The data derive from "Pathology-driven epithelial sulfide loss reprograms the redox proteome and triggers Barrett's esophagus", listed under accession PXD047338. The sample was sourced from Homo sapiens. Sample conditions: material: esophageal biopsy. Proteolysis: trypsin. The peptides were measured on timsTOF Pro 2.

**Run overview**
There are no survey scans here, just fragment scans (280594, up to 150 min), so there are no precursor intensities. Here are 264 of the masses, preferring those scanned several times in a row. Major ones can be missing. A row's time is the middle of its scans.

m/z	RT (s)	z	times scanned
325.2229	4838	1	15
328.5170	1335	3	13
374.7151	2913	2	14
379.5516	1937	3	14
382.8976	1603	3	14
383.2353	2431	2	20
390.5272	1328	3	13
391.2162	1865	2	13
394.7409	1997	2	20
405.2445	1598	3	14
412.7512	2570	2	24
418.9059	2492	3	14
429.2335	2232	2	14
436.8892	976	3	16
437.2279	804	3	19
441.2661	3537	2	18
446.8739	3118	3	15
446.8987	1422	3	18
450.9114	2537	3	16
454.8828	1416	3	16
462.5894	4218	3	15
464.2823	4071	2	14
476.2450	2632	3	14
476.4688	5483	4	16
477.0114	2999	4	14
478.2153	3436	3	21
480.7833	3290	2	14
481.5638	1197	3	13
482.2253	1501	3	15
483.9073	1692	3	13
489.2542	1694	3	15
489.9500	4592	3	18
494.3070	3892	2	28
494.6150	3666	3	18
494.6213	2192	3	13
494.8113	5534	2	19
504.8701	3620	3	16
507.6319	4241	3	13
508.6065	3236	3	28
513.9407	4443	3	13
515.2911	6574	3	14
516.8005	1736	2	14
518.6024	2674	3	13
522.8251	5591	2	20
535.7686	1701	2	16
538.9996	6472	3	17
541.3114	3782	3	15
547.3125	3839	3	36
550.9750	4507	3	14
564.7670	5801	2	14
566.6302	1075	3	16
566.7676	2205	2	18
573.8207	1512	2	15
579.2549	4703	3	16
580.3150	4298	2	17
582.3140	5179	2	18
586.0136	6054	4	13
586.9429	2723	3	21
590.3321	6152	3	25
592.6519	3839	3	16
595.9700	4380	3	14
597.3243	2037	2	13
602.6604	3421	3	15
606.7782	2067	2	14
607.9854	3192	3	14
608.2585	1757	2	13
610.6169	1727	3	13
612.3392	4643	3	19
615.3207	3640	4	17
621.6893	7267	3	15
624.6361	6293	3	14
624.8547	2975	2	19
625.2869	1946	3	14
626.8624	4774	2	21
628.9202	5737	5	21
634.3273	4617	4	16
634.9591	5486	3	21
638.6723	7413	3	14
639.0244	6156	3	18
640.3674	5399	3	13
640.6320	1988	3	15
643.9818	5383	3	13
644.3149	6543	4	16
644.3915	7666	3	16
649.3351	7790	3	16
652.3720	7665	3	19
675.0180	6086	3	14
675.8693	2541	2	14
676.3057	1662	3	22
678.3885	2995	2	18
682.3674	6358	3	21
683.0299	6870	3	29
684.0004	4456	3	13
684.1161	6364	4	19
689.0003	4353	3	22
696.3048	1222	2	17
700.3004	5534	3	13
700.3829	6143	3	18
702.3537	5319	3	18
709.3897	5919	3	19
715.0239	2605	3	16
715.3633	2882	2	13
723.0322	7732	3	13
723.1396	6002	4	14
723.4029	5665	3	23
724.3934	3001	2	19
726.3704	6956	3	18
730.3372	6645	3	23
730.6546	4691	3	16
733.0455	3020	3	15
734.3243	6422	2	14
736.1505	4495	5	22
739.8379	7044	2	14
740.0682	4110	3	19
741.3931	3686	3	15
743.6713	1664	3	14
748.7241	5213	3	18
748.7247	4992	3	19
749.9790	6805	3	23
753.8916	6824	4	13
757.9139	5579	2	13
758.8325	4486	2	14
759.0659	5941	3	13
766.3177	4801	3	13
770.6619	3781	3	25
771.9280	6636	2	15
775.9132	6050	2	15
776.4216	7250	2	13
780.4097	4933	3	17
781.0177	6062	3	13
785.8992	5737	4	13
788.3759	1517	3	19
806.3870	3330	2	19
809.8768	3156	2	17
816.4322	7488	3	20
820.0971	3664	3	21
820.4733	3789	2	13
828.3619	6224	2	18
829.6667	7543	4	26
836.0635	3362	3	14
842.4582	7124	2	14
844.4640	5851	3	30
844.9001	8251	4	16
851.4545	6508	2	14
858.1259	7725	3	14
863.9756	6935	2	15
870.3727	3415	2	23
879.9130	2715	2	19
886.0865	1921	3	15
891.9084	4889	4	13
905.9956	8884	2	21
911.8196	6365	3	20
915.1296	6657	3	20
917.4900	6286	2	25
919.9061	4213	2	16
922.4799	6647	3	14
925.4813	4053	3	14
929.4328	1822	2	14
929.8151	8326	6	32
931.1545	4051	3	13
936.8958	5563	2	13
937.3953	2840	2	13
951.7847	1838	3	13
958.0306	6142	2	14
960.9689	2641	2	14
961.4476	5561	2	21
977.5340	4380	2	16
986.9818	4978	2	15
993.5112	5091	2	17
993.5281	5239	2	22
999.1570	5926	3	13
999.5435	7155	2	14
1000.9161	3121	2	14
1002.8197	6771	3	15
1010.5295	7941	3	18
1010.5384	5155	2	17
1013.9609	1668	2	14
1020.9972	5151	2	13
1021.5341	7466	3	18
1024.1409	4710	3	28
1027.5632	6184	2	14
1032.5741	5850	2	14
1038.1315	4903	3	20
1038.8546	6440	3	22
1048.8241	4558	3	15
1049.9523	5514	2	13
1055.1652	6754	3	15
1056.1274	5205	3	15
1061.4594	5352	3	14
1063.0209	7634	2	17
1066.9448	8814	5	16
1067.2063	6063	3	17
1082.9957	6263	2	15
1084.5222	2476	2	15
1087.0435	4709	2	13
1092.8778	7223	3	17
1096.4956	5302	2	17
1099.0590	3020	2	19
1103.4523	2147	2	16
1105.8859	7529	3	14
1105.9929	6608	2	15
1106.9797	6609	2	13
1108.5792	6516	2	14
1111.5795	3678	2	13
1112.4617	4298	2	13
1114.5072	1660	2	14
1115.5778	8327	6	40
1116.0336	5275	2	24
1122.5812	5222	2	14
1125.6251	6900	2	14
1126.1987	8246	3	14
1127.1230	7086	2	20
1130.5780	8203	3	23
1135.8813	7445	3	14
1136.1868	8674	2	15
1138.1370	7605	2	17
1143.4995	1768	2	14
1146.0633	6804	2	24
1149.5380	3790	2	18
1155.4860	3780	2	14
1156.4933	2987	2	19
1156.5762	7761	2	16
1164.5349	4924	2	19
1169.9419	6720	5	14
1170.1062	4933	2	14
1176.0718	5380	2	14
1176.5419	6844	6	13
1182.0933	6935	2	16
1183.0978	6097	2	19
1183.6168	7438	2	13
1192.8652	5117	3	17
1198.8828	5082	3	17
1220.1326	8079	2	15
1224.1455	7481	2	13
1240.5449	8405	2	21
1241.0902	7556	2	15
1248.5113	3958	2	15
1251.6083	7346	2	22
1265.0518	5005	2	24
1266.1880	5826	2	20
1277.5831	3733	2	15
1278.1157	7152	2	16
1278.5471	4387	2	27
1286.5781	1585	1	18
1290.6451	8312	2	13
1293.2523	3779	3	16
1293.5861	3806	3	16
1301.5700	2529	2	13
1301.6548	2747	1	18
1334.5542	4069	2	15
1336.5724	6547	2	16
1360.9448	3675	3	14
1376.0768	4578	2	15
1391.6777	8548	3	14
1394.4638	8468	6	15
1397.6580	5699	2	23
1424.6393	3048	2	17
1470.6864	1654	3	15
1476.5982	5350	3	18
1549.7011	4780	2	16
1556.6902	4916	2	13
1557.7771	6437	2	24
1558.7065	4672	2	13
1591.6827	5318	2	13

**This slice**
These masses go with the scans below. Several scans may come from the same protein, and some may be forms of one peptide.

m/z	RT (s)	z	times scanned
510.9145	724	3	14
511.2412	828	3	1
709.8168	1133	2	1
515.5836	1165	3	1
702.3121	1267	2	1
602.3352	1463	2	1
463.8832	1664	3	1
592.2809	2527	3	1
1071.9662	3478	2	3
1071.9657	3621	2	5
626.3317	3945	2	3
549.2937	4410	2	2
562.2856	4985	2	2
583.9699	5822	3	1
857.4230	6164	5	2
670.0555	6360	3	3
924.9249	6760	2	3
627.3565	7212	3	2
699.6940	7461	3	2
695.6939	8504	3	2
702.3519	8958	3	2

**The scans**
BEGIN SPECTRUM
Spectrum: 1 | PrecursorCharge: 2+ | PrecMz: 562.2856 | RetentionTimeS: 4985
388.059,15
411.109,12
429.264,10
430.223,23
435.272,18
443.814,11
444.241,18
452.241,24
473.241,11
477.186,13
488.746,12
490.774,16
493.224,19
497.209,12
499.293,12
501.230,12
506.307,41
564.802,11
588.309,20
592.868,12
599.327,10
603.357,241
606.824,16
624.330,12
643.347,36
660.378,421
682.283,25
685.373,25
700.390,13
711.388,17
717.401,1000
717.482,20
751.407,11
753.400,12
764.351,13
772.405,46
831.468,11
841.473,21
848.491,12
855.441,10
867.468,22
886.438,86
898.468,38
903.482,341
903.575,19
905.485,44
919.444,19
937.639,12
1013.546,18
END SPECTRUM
Fragment matches: y7 (717.401) | y6 (660.378) | y8 (903.482) | y5 (603.357) | y4 (506.307) | y6-NH3 (643.347) | y8^2 (452.241) | y3 (435.272)
Shortlist:
- GYWGGPAFLR (very strong, 99%)

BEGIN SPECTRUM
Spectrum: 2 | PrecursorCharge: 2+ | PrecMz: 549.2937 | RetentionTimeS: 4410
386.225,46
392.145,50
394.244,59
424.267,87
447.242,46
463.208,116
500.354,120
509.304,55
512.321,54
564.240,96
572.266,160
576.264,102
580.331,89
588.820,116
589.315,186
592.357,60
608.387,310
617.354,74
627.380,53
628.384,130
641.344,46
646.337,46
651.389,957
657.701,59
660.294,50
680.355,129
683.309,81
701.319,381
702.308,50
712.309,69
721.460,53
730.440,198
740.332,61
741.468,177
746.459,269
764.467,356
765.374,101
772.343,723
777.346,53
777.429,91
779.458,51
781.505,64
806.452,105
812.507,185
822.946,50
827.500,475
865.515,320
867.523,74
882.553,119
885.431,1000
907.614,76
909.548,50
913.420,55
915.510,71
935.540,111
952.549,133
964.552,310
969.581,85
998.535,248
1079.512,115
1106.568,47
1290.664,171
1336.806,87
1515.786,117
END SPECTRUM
Fragment matches: y7 (885.431) | y6 (772.343) | y5 (701.319) | y8 (998.535) | y4 (572.266) | y5-H2O (683.309) | EFD internal (392.145)
Shortlist:
- VILAEFDYK (very strong, 99%)

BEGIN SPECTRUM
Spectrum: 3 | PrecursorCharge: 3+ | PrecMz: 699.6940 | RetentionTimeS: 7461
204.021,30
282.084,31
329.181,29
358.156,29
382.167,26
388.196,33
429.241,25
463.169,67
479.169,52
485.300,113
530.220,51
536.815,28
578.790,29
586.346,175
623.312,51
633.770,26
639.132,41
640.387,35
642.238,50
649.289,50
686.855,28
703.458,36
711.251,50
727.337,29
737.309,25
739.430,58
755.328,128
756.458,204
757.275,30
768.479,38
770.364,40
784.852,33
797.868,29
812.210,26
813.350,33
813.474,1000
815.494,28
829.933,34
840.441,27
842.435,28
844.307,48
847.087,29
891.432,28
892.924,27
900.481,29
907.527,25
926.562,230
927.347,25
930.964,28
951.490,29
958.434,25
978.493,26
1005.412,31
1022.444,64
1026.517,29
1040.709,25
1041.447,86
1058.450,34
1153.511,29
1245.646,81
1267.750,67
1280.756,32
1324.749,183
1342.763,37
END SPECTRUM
Fragment matches: y9 (813.474) | y10 (926.562) | y8 (756.458) | y13-H2O (1324.749) | y6 (586.346) | b6 (755.328) | y5 (485.300) | y8-NH3 (739.430) | y13 (1342.763) | b8 (1058.450) | GGIT internal (329.181) | b9-H2O (1153.511) | b6-H2O (737.309)
Shortlist:
- ISFDEYW[Oxidation]TLIGGITGPIAK (weak, 40%)

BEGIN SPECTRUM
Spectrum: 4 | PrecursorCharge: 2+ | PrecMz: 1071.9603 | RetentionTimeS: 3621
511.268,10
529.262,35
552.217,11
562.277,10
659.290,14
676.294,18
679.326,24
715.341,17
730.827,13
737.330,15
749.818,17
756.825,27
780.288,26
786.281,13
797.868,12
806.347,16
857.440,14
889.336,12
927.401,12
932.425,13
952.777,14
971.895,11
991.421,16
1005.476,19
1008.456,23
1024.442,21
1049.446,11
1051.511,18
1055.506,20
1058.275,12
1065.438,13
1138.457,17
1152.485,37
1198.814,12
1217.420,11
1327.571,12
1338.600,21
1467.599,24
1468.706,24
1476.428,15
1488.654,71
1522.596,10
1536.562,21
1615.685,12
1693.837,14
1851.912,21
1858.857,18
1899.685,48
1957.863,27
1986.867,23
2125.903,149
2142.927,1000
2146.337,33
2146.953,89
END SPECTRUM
Fragment matches: parent (2142.927) | b5 (529.262) | y11 (1338.600) | b6 (676.294) | b8 (991.421)
Shortlist:
- SVNEVM[Oxidation]EWM[Dioxidation]NNVMNAQAK (very weak, 20%)
- SVNEVM[Oxidation]EWMNNVM[Dioxidation]NAQAK (very weak, 10%)
The fragments leave the site open.

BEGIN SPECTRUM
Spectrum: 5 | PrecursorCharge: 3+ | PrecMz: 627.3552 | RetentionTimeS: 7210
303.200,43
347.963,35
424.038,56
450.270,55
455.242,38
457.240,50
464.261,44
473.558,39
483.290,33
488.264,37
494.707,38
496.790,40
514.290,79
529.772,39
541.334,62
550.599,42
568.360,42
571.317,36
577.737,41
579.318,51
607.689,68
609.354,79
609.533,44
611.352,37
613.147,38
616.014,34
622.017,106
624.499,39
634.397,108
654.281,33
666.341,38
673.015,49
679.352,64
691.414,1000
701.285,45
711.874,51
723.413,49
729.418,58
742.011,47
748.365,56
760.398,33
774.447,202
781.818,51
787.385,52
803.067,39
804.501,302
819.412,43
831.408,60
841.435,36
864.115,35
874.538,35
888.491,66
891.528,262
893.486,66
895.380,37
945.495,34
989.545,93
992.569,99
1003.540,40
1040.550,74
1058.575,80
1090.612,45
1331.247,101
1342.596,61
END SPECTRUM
Fragment matches: y7 (691.414) | y8 (804.501) | y9 (891.528) | b7 (774.447) | y6 (634.397) | y10 (992.569) | b9 (989.545) | b10-H2O (1058.575) | b5 (514.290) | b8 (888.491) | y4 (450.270) | y3 (303.200) | y10^2 (496.790)
Shortlist:
- SKANIIFNTSLGAIFGVK (very strong, 99%)

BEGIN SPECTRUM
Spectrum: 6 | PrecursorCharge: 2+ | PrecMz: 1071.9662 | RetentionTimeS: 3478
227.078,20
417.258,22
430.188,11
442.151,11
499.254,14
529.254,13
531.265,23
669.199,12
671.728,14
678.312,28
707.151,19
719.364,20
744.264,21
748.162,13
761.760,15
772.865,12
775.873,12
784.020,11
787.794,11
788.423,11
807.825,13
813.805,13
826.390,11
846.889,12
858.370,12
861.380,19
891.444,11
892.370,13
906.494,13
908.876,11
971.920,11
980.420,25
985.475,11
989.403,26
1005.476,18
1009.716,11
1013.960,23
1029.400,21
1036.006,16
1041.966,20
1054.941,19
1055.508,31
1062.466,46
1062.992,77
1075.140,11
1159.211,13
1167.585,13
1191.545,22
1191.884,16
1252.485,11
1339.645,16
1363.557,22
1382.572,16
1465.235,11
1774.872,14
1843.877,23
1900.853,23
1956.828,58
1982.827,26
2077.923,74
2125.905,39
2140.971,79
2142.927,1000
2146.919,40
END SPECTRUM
Fragment matches: y16 (1956.828) | y6 (678.312) | b8-H2O (989.403) | y9 (1005.476) | y13^2 (807.825) | b5 (529.254) | y8 (891.444) | b4 (430.188) | b10 (1252.485)
Shortlist:
- SVNEVM[Dioxidation]EWMNNVM[Oxidation]NAQAK (very weak, 30%)
- SVNEVMEW[Dioxidation]MNNVM[Oxidation]NAQAK (very weak, 5%)
The fragments leave the site open.

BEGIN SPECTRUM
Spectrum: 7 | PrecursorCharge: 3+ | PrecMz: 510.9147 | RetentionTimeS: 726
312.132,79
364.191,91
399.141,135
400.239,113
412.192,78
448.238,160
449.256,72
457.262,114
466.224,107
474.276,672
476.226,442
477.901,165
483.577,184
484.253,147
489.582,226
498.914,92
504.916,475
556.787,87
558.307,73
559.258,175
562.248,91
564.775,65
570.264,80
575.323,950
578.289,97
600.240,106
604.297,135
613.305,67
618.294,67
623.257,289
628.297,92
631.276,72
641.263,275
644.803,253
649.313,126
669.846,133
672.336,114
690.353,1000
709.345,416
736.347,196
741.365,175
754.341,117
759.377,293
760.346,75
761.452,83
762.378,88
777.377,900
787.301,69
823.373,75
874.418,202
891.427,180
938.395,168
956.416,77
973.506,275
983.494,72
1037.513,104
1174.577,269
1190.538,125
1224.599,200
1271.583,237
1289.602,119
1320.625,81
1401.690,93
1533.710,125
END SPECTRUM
Fragment matches: y6 (690.353) | y5 (575.323) | y7 (777.377) | y4 (474.276) | parent-H2O^3 (504.916) | b4-H2O (476.226) | y7-H2O (759.377) | b5-H2O (623.257) | y9-CH4SO (973.506) | b5 (641.263) | y10 (1174.577) | y11^2 (644.803) | y11-NH3 (1271.583) | parent-CH4SO^3 (489.582) | y11-CH4SO (1224.599) | b6-H2O (736.347) | b8-H2O (938.395) | NHM[Oxidation] internal (399.141) | b6 (754.341) | y6-H2O (672.336) | y9 (1037.513) | y12 (1401.690) | b12-CH4SO (1320.625) | b5-H2O^2 (312.132) | b7-H2O^2 (412.192) | b8 (956.416) | b7-H2O (823.373) | y7-NH3 (760.346) | y5-NH3 (558.307)
Shortlist:
- ELNHM[Oxidation]LSDTGNRK (very strong, 99%)

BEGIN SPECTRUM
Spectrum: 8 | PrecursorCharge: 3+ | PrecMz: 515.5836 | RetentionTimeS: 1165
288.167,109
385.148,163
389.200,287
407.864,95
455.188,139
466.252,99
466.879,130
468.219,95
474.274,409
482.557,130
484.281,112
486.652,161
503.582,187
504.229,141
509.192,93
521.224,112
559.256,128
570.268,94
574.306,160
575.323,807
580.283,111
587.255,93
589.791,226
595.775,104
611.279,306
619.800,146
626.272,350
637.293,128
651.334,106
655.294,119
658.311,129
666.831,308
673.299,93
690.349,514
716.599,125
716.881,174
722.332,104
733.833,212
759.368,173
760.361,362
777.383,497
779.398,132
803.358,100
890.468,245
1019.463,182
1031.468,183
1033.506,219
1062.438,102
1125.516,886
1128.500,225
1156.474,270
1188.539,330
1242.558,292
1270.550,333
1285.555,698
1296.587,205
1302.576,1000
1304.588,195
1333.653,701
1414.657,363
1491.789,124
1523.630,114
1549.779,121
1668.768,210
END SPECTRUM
Compared with scan 7, the neutral mass is about 14.01 Da heavier. The peaks in common include scan 7's y4, y5, y6 and y7.
Fragment matches: y5 (575.323) | y6 (690.349) | y7 (777.383) | y4 (474.274) | y7-NH3 (760.361) | b11 (1242.558) | y7^2 (389.200) | y8 (890.468) | b10 (1128.500) | y7-H2O (759.368) | b5 (655.294) | y5^2 (288.167)
Shortlist:
- E[Methyl]LNHM[Oxidation]LSDTGNRK (moderate, 80%)

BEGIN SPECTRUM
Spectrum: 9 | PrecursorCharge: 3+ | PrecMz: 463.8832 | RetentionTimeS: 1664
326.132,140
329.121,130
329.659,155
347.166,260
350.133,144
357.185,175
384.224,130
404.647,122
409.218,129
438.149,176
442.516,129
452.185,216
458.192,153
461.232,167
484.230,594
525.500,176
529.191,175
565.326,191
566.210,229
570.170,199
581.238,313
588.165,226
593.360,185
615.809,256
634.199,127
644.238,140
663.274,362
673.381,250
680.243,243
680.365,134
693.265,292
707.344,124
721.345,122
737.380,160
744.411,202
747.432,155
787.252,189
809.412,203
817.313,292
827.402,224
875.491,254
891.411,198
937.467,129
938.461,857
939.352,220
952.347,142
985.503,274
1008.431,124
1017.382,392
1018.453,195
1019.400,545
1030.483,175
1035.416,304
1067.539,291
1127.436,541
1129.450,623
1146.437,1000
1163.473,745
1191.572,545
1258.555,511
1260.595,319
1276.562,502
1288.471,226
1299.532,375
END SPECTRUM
Fragment matches: y10-NH3 (1146.437) | y10 (1163.473) | y4 (484.230) | y11-H2O (1258.555) | y11 (1276.562) | y5-NH3 (581.238) | y9 (1035.416) | y3 (347.166) | y8-H2O^2 (452.185) | b5-NH3 (565.326) | b6 (721.345) | y7^2 (404.647)
Shortlist:
- LIQNLDANHDGR, carrying an aluminium ion in place of three protons (+23.958 Da) at an undetermined site (strong, 90%)

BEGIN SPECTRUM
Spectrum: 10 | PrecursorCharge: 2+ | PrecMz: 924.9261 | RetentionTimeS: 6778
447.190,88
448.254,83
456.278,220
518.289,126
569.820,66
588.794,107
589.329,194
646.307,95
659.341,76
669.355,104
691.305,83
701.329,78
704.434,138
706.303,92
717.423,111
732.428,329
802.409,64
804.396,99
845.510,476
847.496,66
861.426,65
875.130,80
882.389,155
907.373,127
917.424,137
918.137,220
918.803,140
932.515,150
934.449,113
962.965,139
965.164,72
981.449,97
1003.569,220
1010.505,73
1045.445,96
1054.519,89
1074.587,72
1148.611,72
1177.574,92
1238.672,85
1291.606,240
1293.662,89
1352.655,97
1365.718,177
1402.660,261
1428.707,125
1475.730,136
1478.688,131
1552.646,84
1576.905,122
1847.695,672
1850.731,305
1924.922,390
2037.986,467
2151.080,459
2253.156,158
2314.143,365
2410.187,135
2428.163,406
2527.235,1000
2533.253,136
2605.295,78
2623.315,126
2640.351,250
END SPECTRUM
Fragment matches: y10 (1402.660) | y6 (882.389) | b7 (804.396) | y7 (1045.445) | b4 (447.190) | b6 (691.305)
Shortlist:
- ADLM[Oxidation]PFLYW[Dioxidation]NMMLR (very weak, 15%)
- ADLM[Oxidation]PFLYWNM[Dioxidation]MLR (very weak, 15%)
- ADLM[Oxidation]PFLYWNMM[Dioxidation]LR (very weak, 10%)
The fragments leave the site open.

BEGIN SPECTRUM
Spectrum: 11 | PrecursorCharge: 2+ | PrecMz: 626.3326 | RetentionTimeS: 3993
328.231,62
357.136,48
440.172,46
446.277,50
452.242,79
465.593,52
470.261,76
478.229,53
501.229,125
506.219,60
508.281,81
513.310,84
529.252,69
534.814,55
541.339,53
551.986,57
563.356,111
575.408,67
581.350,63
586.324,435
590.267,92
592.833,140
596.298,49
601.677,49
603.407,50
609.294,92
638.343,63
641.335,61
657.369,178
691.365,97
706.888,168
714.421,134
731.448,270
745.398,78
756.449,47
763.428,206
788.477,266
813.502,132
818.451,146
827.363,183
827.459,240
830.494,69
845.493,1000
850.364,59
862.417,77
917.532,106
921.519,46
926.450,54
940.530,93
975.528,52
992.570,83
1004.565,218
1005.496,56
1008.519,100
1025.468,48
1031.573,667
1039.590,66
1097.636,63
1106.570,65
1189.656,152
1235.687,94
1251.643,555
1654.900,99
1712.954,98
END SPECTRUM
Compared with scan 1, the neutral mass is about 128.09 Da heavier. Moved by the same mass: that scan's y3 to 563.356 (y4 here), y5 to 731.448 (y6 here), y6 to 788.477 (y7 here), y7 to 845.493 (y8 here), y8 to 1031.573 (y9 here).
Fragment matches: y8 (845.493) | y9 (1031.573) | y6 (731.448) | y7 (788.477) | y6-NH3 (714.421) | y4 (563.356)
Shortlist:
- GYWGGPAFLRK (very strong, 99%)

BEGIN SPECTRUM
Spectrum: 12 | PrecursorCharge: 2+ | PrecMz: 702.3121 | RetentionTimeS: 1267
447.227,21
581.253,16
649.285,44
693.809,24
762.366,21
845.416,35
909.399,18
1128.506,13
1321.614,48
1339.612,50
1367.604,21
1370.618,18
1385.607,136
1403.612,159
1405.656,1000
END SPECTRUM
Fragment matches: parent (1403.612) | y6 (649.285) | y7 (762.366) | y4 (447.227) | y8 (909.399)
Shortlist:
- ELN[Deamidated]HM[Oxidation]LSDTGNR (strong, 85%)

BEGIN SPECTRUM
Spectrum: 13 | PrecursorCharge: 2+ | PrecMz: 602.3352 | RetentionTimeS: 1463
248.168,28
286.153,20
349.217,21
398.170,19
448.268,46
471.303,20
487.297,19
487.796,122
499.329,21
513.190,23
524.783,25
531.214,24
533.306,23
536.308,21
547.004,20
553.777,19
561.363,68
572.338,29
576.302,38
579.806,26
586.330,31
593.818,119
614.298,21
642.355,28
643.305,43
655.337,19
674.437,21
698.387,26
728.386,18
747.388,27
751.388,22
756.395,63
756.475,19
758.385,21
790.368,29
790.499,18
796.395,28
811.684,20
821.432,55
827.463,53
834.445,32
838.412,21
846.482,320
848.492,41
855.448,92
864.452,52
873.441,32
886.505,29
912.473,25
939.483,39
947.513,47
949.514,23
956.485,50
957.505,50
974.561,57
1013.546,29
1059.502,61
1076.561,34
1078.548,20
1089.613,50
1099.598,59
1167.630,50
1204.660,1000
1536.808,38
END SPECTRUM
Fragment matches: y8 (846.482) | y9^2 (487.796) | parent-NH3^2 (593.818) | b8 (855.448) | y5 (561.363) | b7 (756.395) | a8 (827.463) | y10 (1089.613) | y4 (448.268) | b6 (643.305) | b9-NH3 (939.483) | b5-NH3 (513.190) | y6 (674.437) | y10-H2O^2 (536.308) | b4-NH3 (398.170) | a7 (728.386)
Shortlist:
- NDKGDIIVTTK (very strong, 99%)

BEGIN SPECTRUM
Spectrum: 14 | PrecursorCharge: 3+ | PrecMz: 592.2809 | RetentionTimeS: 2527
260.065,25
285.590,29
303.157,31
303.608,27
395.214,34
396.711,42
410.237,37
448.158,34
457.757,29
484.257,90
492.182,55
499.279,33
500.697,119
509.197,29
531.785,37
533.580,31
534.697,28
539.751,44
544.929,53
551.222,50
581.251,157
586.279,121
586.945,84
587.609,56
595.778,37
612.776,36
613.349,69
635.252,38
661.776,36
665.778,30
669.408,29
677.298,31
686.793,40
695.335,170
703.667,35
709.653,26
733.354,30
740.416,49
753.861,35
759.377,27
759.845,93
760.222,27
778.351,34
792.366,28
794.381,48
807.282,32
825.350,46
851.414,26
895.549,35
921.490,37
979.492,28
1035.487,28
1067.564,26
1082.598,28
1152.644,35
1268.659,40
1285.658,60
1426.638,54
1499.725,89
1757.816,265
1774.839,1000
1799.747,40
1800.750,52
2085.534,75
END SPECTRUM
Fragment matches: no assignments
Shortlist: no peptide assigned

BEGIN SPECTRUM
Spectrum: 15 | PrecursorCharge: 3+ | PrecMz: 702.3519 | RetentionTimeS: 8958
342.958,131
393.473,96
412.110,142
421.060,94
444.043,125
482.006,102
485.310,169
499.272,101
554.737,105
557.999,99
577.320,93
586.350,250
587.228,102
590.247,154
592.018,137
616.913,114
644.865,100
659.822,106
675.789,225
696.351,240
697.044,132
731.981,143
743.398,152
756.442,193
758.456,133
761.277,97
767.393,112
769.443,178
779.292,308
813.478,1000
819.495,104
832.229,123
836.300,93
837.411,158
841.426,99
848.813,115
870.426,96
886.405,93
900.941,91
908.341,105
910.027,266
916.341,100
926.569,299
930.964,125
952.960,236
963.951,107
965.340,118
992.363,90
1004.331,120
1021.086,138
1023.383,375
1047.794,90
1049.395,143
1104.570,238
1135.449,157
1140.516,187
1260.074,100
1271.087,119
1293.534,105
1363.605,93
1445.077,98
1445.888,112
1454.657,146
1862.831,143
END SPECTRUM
Fragment matches: y9 (813.478) | b6 (779.292) | y10 (926.569) | y6 (586.350) | parent-H2O^3 (696.351) | y17^2 (952.960) | y5 (485.310) | b6-H2O (761.277) | y16-H2O^2 (870.426)
Shortlist:
- ISFDEYWTLIGGITGPIAK, carrying an aluminium ion in place of three protons (+23.958 Da) at an undetermined site (weak, 40%)

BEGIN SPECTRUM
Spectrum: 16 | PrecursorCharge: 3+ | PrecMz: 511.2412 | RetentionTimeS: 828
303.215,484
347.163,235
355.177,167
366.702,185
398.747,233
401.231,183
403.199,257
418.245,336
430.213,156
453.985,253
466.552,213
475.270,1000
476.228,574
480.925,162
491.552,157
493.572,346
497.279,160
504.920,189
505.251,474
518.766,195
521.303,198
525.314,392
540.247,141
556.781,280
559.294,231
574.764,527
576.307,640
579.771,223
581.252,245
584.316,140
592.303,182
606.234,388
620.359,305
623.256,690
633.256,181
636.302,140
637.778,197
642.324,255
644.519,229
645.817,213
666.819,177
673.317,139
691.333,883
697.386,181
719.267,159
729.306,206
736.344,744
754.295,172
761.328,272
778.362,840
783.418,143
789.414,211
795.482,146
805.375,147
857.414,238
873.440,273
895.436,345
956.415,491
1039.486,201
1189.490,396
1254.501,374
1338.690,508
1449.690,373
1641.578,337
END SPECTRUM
Compared with scan 7, this peptide measures about 0.98 Da heavier. Shared peaks include that scan's b8. Shifted by that mass: scan 7's y5 to 576.307, y6 to 691.333, y7 to 778.362.
Fragment matches: y4 (475.270) | y6 (691.333) | y7 (778.362) | b6-H2O (736.344) | b5-H2O (623.256) | y5 (576.307) | b4-H2O (476.228) | b8 (956.415) | y2 (303.215) | y3 (418.245) | y8-H2O (873.440) | y7-NH3 (761.328) | y5-NH3 (559.294) | y10-NH3^2 (579.771) | y11-H2O^2 (636.302) | y6-H2O (673.317)
Shortlist:
- ELNHM[Oxidation]LSDTGN[Deamidated]RK (moderate, 80%)
- ELNHM[Oxidation]LSDTGNR[Deamidated]K (very weak, 20%)
The fragments leave the site open.

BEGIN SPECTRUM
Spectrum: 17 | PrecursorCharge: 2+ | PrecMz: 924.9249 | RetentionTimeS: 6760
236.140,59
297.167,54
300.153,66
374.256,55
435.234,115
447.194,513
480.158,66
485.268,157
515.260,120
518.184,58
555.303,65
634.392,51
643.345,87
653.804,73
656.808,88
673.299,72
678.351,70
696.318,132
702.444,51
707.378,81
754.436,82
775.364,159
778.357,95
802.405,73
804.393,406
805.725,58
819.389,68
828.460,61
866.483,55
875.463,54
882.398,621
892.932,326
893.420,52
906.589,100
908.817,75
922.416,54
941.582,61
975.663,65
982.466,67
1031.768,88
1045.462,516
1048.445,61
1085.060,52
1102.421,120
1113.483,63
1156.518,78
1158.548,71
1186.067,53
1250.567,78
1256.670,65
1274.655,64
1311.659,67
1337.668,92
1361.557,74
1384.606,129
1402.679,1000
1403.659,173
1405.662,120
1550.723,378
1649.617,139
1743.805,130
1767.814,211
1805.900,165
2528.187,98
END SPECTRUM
Fragment matches: y10 (1402.679) | y6 (882.398) | y7 (1045.462) | b4 (447.194) | b7 (804.393) | parent-CH4SO^2 (892.932) | y11^2 (775.364) | y5 (696.318) | b10-NH3 (1250.567) | b6-H2O (673.299) | y8 (1158.548) | b3 (300.153)
Shortlist:
- ADLM[Oxidation]PFLYWNMM[Dioxidation]LR (very weak, 20%)
- ADLM[Oxidation]PFLYWNM[Dioxidation]MLR (very weak, 15%)
The fragments leave the site open.

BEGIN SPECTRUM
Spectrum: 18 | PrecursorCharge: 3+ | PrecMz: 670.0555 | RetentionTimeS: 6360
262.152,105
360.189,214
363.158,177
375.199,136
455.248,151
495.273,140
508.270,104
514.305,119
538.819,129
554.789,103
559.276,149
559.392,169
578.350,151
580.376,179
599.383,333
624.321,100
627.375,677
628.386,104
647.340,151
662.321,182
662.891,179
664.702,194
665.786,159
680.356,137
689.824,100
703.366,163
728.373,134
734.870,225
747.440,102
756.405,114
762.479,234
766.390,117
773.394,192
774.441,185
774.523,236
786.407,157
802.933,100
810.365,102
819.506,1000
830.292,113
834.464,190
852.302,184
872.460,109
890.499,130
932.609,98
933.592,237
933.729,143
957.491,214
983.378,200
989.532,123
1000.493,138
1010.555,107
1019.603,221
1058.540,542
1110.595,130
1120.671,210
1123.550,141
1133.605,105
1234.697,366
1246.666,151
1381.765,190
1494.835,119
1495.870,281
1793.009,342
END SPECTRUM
Compared with scan 5, the neutral mass is about 128.10 Da heavier. Shared peaks include that scan's b7 and b9. Shifted by that mass: that scan's y7 to 819.506 (y8 here), y10 to 1120.671 (y11 here).
Fragment matches: y8 (819.506) | b6 (627.375) | b10-H2O (1058.540) | y12 (1234.697) | y17 (1793.009) | a6 (599.383) | y7 (762.479) | y10 (1019.603) | y11 (1120.671) | y13 (1381.765) | b7 (774.441) | b12 (1246.666) | y5 (578.350) | b9^2 (495.273) | IFN internal (375.199) | b9 (989.532) | y14 (1494.835)
Shortlist:
- SKANIIFNTSLGAIFGVKK (very strong, 99%)

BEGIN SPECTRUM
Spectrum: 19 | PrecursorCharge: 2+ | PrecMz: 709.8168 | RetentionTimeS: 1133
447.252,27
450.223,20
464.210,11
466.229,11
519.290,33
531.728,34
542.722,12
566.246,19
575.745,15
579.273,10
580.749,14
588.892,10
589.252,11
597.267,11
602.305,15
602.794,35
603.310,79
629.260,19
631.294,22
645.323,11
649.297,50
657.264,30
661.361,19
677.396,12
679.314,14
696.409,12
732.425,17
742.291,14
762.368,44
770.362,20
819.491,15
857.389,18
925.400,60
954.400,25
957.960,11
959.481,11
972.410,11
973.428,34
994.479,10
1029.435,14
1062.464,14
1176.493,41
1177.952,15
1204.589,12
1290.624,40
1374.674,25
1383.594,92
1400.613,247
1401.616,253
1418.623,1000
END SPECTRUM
Fragment matches: parent (1418.623) | y8 (925.400) | y6 (649.297) | y7 (762.368) | y10 (1176.493) | y9^2 (531.728) | b5 (657.264) | b8-H2O (954.400) | b6 (770.362) | b7 (857.389) | y9 (1062.464) | b8 (972.410)
Shortlist:
- ELNHM[Dioxidation]LSDTGNR (weak, 40%)

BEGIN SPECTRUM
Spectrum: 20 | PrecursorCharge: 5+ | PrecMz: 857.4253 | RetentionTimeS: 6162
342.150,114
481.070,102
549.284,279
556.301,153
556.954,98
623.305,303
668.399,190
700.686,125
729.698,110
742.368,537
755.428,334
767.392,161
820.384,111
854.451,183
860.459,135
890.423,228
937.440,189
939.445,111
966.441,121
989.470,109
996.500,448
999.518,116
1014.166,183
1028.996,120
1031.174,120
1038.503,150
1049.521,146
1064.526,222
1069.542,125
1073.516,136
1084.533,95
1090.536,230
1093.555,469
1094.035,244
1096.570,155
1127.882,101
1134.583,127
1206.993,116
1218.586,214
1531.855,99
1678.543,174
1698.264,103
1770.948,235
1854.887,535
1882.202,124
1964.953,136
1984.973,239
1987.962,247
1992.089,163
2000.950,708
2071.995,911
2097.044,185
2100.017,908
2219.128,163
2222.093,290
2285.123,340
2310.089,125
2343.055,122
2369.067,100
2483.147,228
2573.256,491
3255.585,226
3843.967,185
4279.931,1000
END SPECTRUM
Fragment matches: b19 (2100.017) | b18 (2000.950) | b7 (742.368) | b17-H2O (1854.887) | b26^3 (996.500) | y7 (755.428) | b11^2 (623.305) | y35^2 (1984.973) | y6 (668.399) | b21^3 (767.392) | y10 (1096.570) | b19^3 (700.686) | y9 (999.518) | PPM[Oxidation] internal (342.150) | b30^3 (1127.882)
Shortlist:
- ADKQEAVFENLDKPGETQVISYE[Methyl]MLHVTPPM[Oxidation]SPPDVLK (very weak, 25%)

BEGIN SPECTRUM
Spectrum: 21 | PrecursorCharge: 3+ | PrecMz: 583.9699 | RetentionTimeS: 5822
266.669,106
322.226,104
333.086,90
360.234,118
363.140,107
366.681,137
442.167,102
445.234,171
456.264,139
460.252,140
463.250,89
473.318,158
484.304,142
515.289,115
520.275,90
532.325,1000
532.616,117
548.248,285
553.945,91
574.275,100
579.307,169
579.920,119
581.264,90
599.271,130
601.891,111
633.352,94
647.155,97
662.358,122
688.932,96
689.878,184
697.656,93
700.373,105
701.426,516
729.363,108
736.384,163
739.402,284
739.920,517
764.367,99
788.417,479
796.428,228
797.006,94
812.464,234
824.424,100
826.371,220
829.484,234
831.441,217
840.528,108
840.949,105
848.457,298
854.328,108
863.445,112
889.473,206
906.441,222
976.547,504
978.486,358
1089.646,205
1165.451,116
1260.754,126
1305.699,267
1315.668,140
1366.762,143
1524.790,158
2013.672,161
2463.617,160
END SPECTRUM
Fragment matches: y6 (701.426) | y8 (976.547) | y13^2 (739.402) | y11 (1305.699) | y7-NH3 (812.464) | y7 (829.484) | y14^2 (796.428) | y9 (1089.646) | y4 (473.318) | y3 (360.234)
Shortlist:
- ASNTADTLFQEVLGRK (very strong, 99%)

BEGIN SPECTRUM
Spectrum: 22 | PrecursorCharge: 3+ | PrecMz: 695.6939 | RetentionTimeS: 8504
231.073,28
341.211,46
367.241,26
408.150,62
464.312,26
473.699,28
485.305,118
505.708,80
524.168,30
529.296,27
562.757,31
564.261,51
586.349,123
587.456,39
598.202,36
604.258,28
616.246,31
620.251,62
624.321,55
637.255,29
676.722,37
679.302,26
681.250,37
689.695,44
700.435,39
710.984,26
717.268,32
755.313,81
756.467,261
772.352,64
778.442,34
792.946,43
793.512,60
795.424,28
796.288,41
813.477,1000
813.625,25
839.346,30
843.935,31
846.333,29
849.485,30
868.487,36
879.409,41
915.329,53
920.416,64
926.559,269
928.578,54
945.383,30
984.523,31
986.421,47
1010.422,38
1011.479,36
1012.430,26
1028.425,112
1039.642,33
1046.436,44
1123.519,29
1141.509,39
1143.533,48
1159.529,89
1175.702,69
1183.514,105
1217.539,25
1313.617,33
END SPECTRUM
Fragment matches: y9 (813.477) | y10 (926.559) | y8 (756.467) | y6 (586.349) | y5 (485.305) | b8-H2O (1028.425) | b9 (1159.529) | b6 (755.313) | y7-H2O^2 (341.211) | b8 (1046.436) | parent-H2O^3 (689.695) | b9-H2O (1141.509) | y11 (1039.642) | b7 (945.383)
Shortlist:
- ISFDEYW[Trp->Kynurenin]TLIGGITGPIAK (weak, 40%)

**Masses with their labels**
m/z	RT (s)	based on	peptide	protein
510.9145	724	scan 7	ELNHM[Oxidation]LSDTGNRK	S100A16
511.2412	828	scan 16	ELNHM[Oxidation]LSDTGN[Deamidated]RK (site uncertain)	S100A16
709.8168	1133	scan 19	ELNHM[Dioxidation]LSDTGNR (only a guess)	S100A16, if the peptide is right
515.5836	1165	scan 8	E[Methyl]LNHM[Oxidation]LSDTGNRK (uncertain)	S100A16, if the peptide is right
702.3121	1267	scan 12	ELN[Deamidated]HM[Oxidation]LSDTGNR	S100A16
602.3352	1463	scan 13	NDKGDIIVTTK	EXOC2
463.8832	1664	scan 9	LIQNLDANHDGR with an aluminium ion in place of three protons (+23.958 Da); the site is not settled	S100A16
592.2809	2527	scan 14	not assigned	-
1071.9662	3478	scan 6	SVNEVM[Dioxidation]EWMNNVM[Oxidation]NAQAK (only a guess)	HSPH1, if the peptide is right
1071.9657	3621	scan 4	SVNEVM[Oxidation]EWM[Dioxidation]NNVMNAQAK (only a guess)	HSPH1, if the peptide is right
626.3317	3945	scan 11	GYWGGPAFLRK	SQOR
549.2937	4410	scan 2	VILAEFDYK	SQOR
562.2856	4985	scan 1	GYWGGPAFLR	SQOR
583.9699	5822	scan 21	ASNTADTLFQEVLGRK	EXOC2
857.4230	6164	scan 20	ADKQEAVFENLDKPGETQVISYE[Methyl]MLHVTPPM[Oxidation]SPPDVLK (only a guess)	SQOR, if the peptide is right
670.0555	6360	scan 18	SKANIIFNTSLGAIFGVKK	SQOR
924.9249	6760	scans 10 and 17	ADLM[Oxidation]PFLYWNMM[Dioxidation]LR (only a guess)	SQOR, if the peptide is right
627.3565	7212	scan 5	SKANIIFNTSLGAIFGVK	SQOR
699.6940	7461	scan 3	ISFDEYW[Oxidation]TLIGGITGPIAK (only a guess)	S100A16, if the peptide is right
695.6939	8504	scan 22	ISFDEYW[Trp->Kynurenin]TLIGGITGPIAK (only a guess)	S100A16, if the peptide is right
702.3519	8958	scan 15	ISFDEYWTLIGGITGPIAK and an aluminium ion in place of three protons (+23.958 Da), position not fixed by the fragments (only a guess)	S100A16, if the peptide is right

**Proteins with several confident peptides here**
- Scans 1, 2, 5, 11 and 18: 5 peptides of Sulfide:quinone oxidoreductase, mitochondrial (SQOR, Q9Y6N5). These scans cover residues 223-241, 388-396 and 433-443 of its 450 residues. Scans 10, 17 and 20 may belong here too.
- Scans 7, 9, 12 and 16: 3 peptides of Protein S100-A16 (S100A16, Q96FQ6). These scans cover residues 45-57 and 62-73 of its 103 residues. Scans 3, 8, 15, 19 and 22 may belong here too.
- Scans 13 and 21: 2 peptides of Exocyst complex component 2 (EXOC2, Q96KP1). These scans cover residues 69-79 and 249-264 of its 924 residues.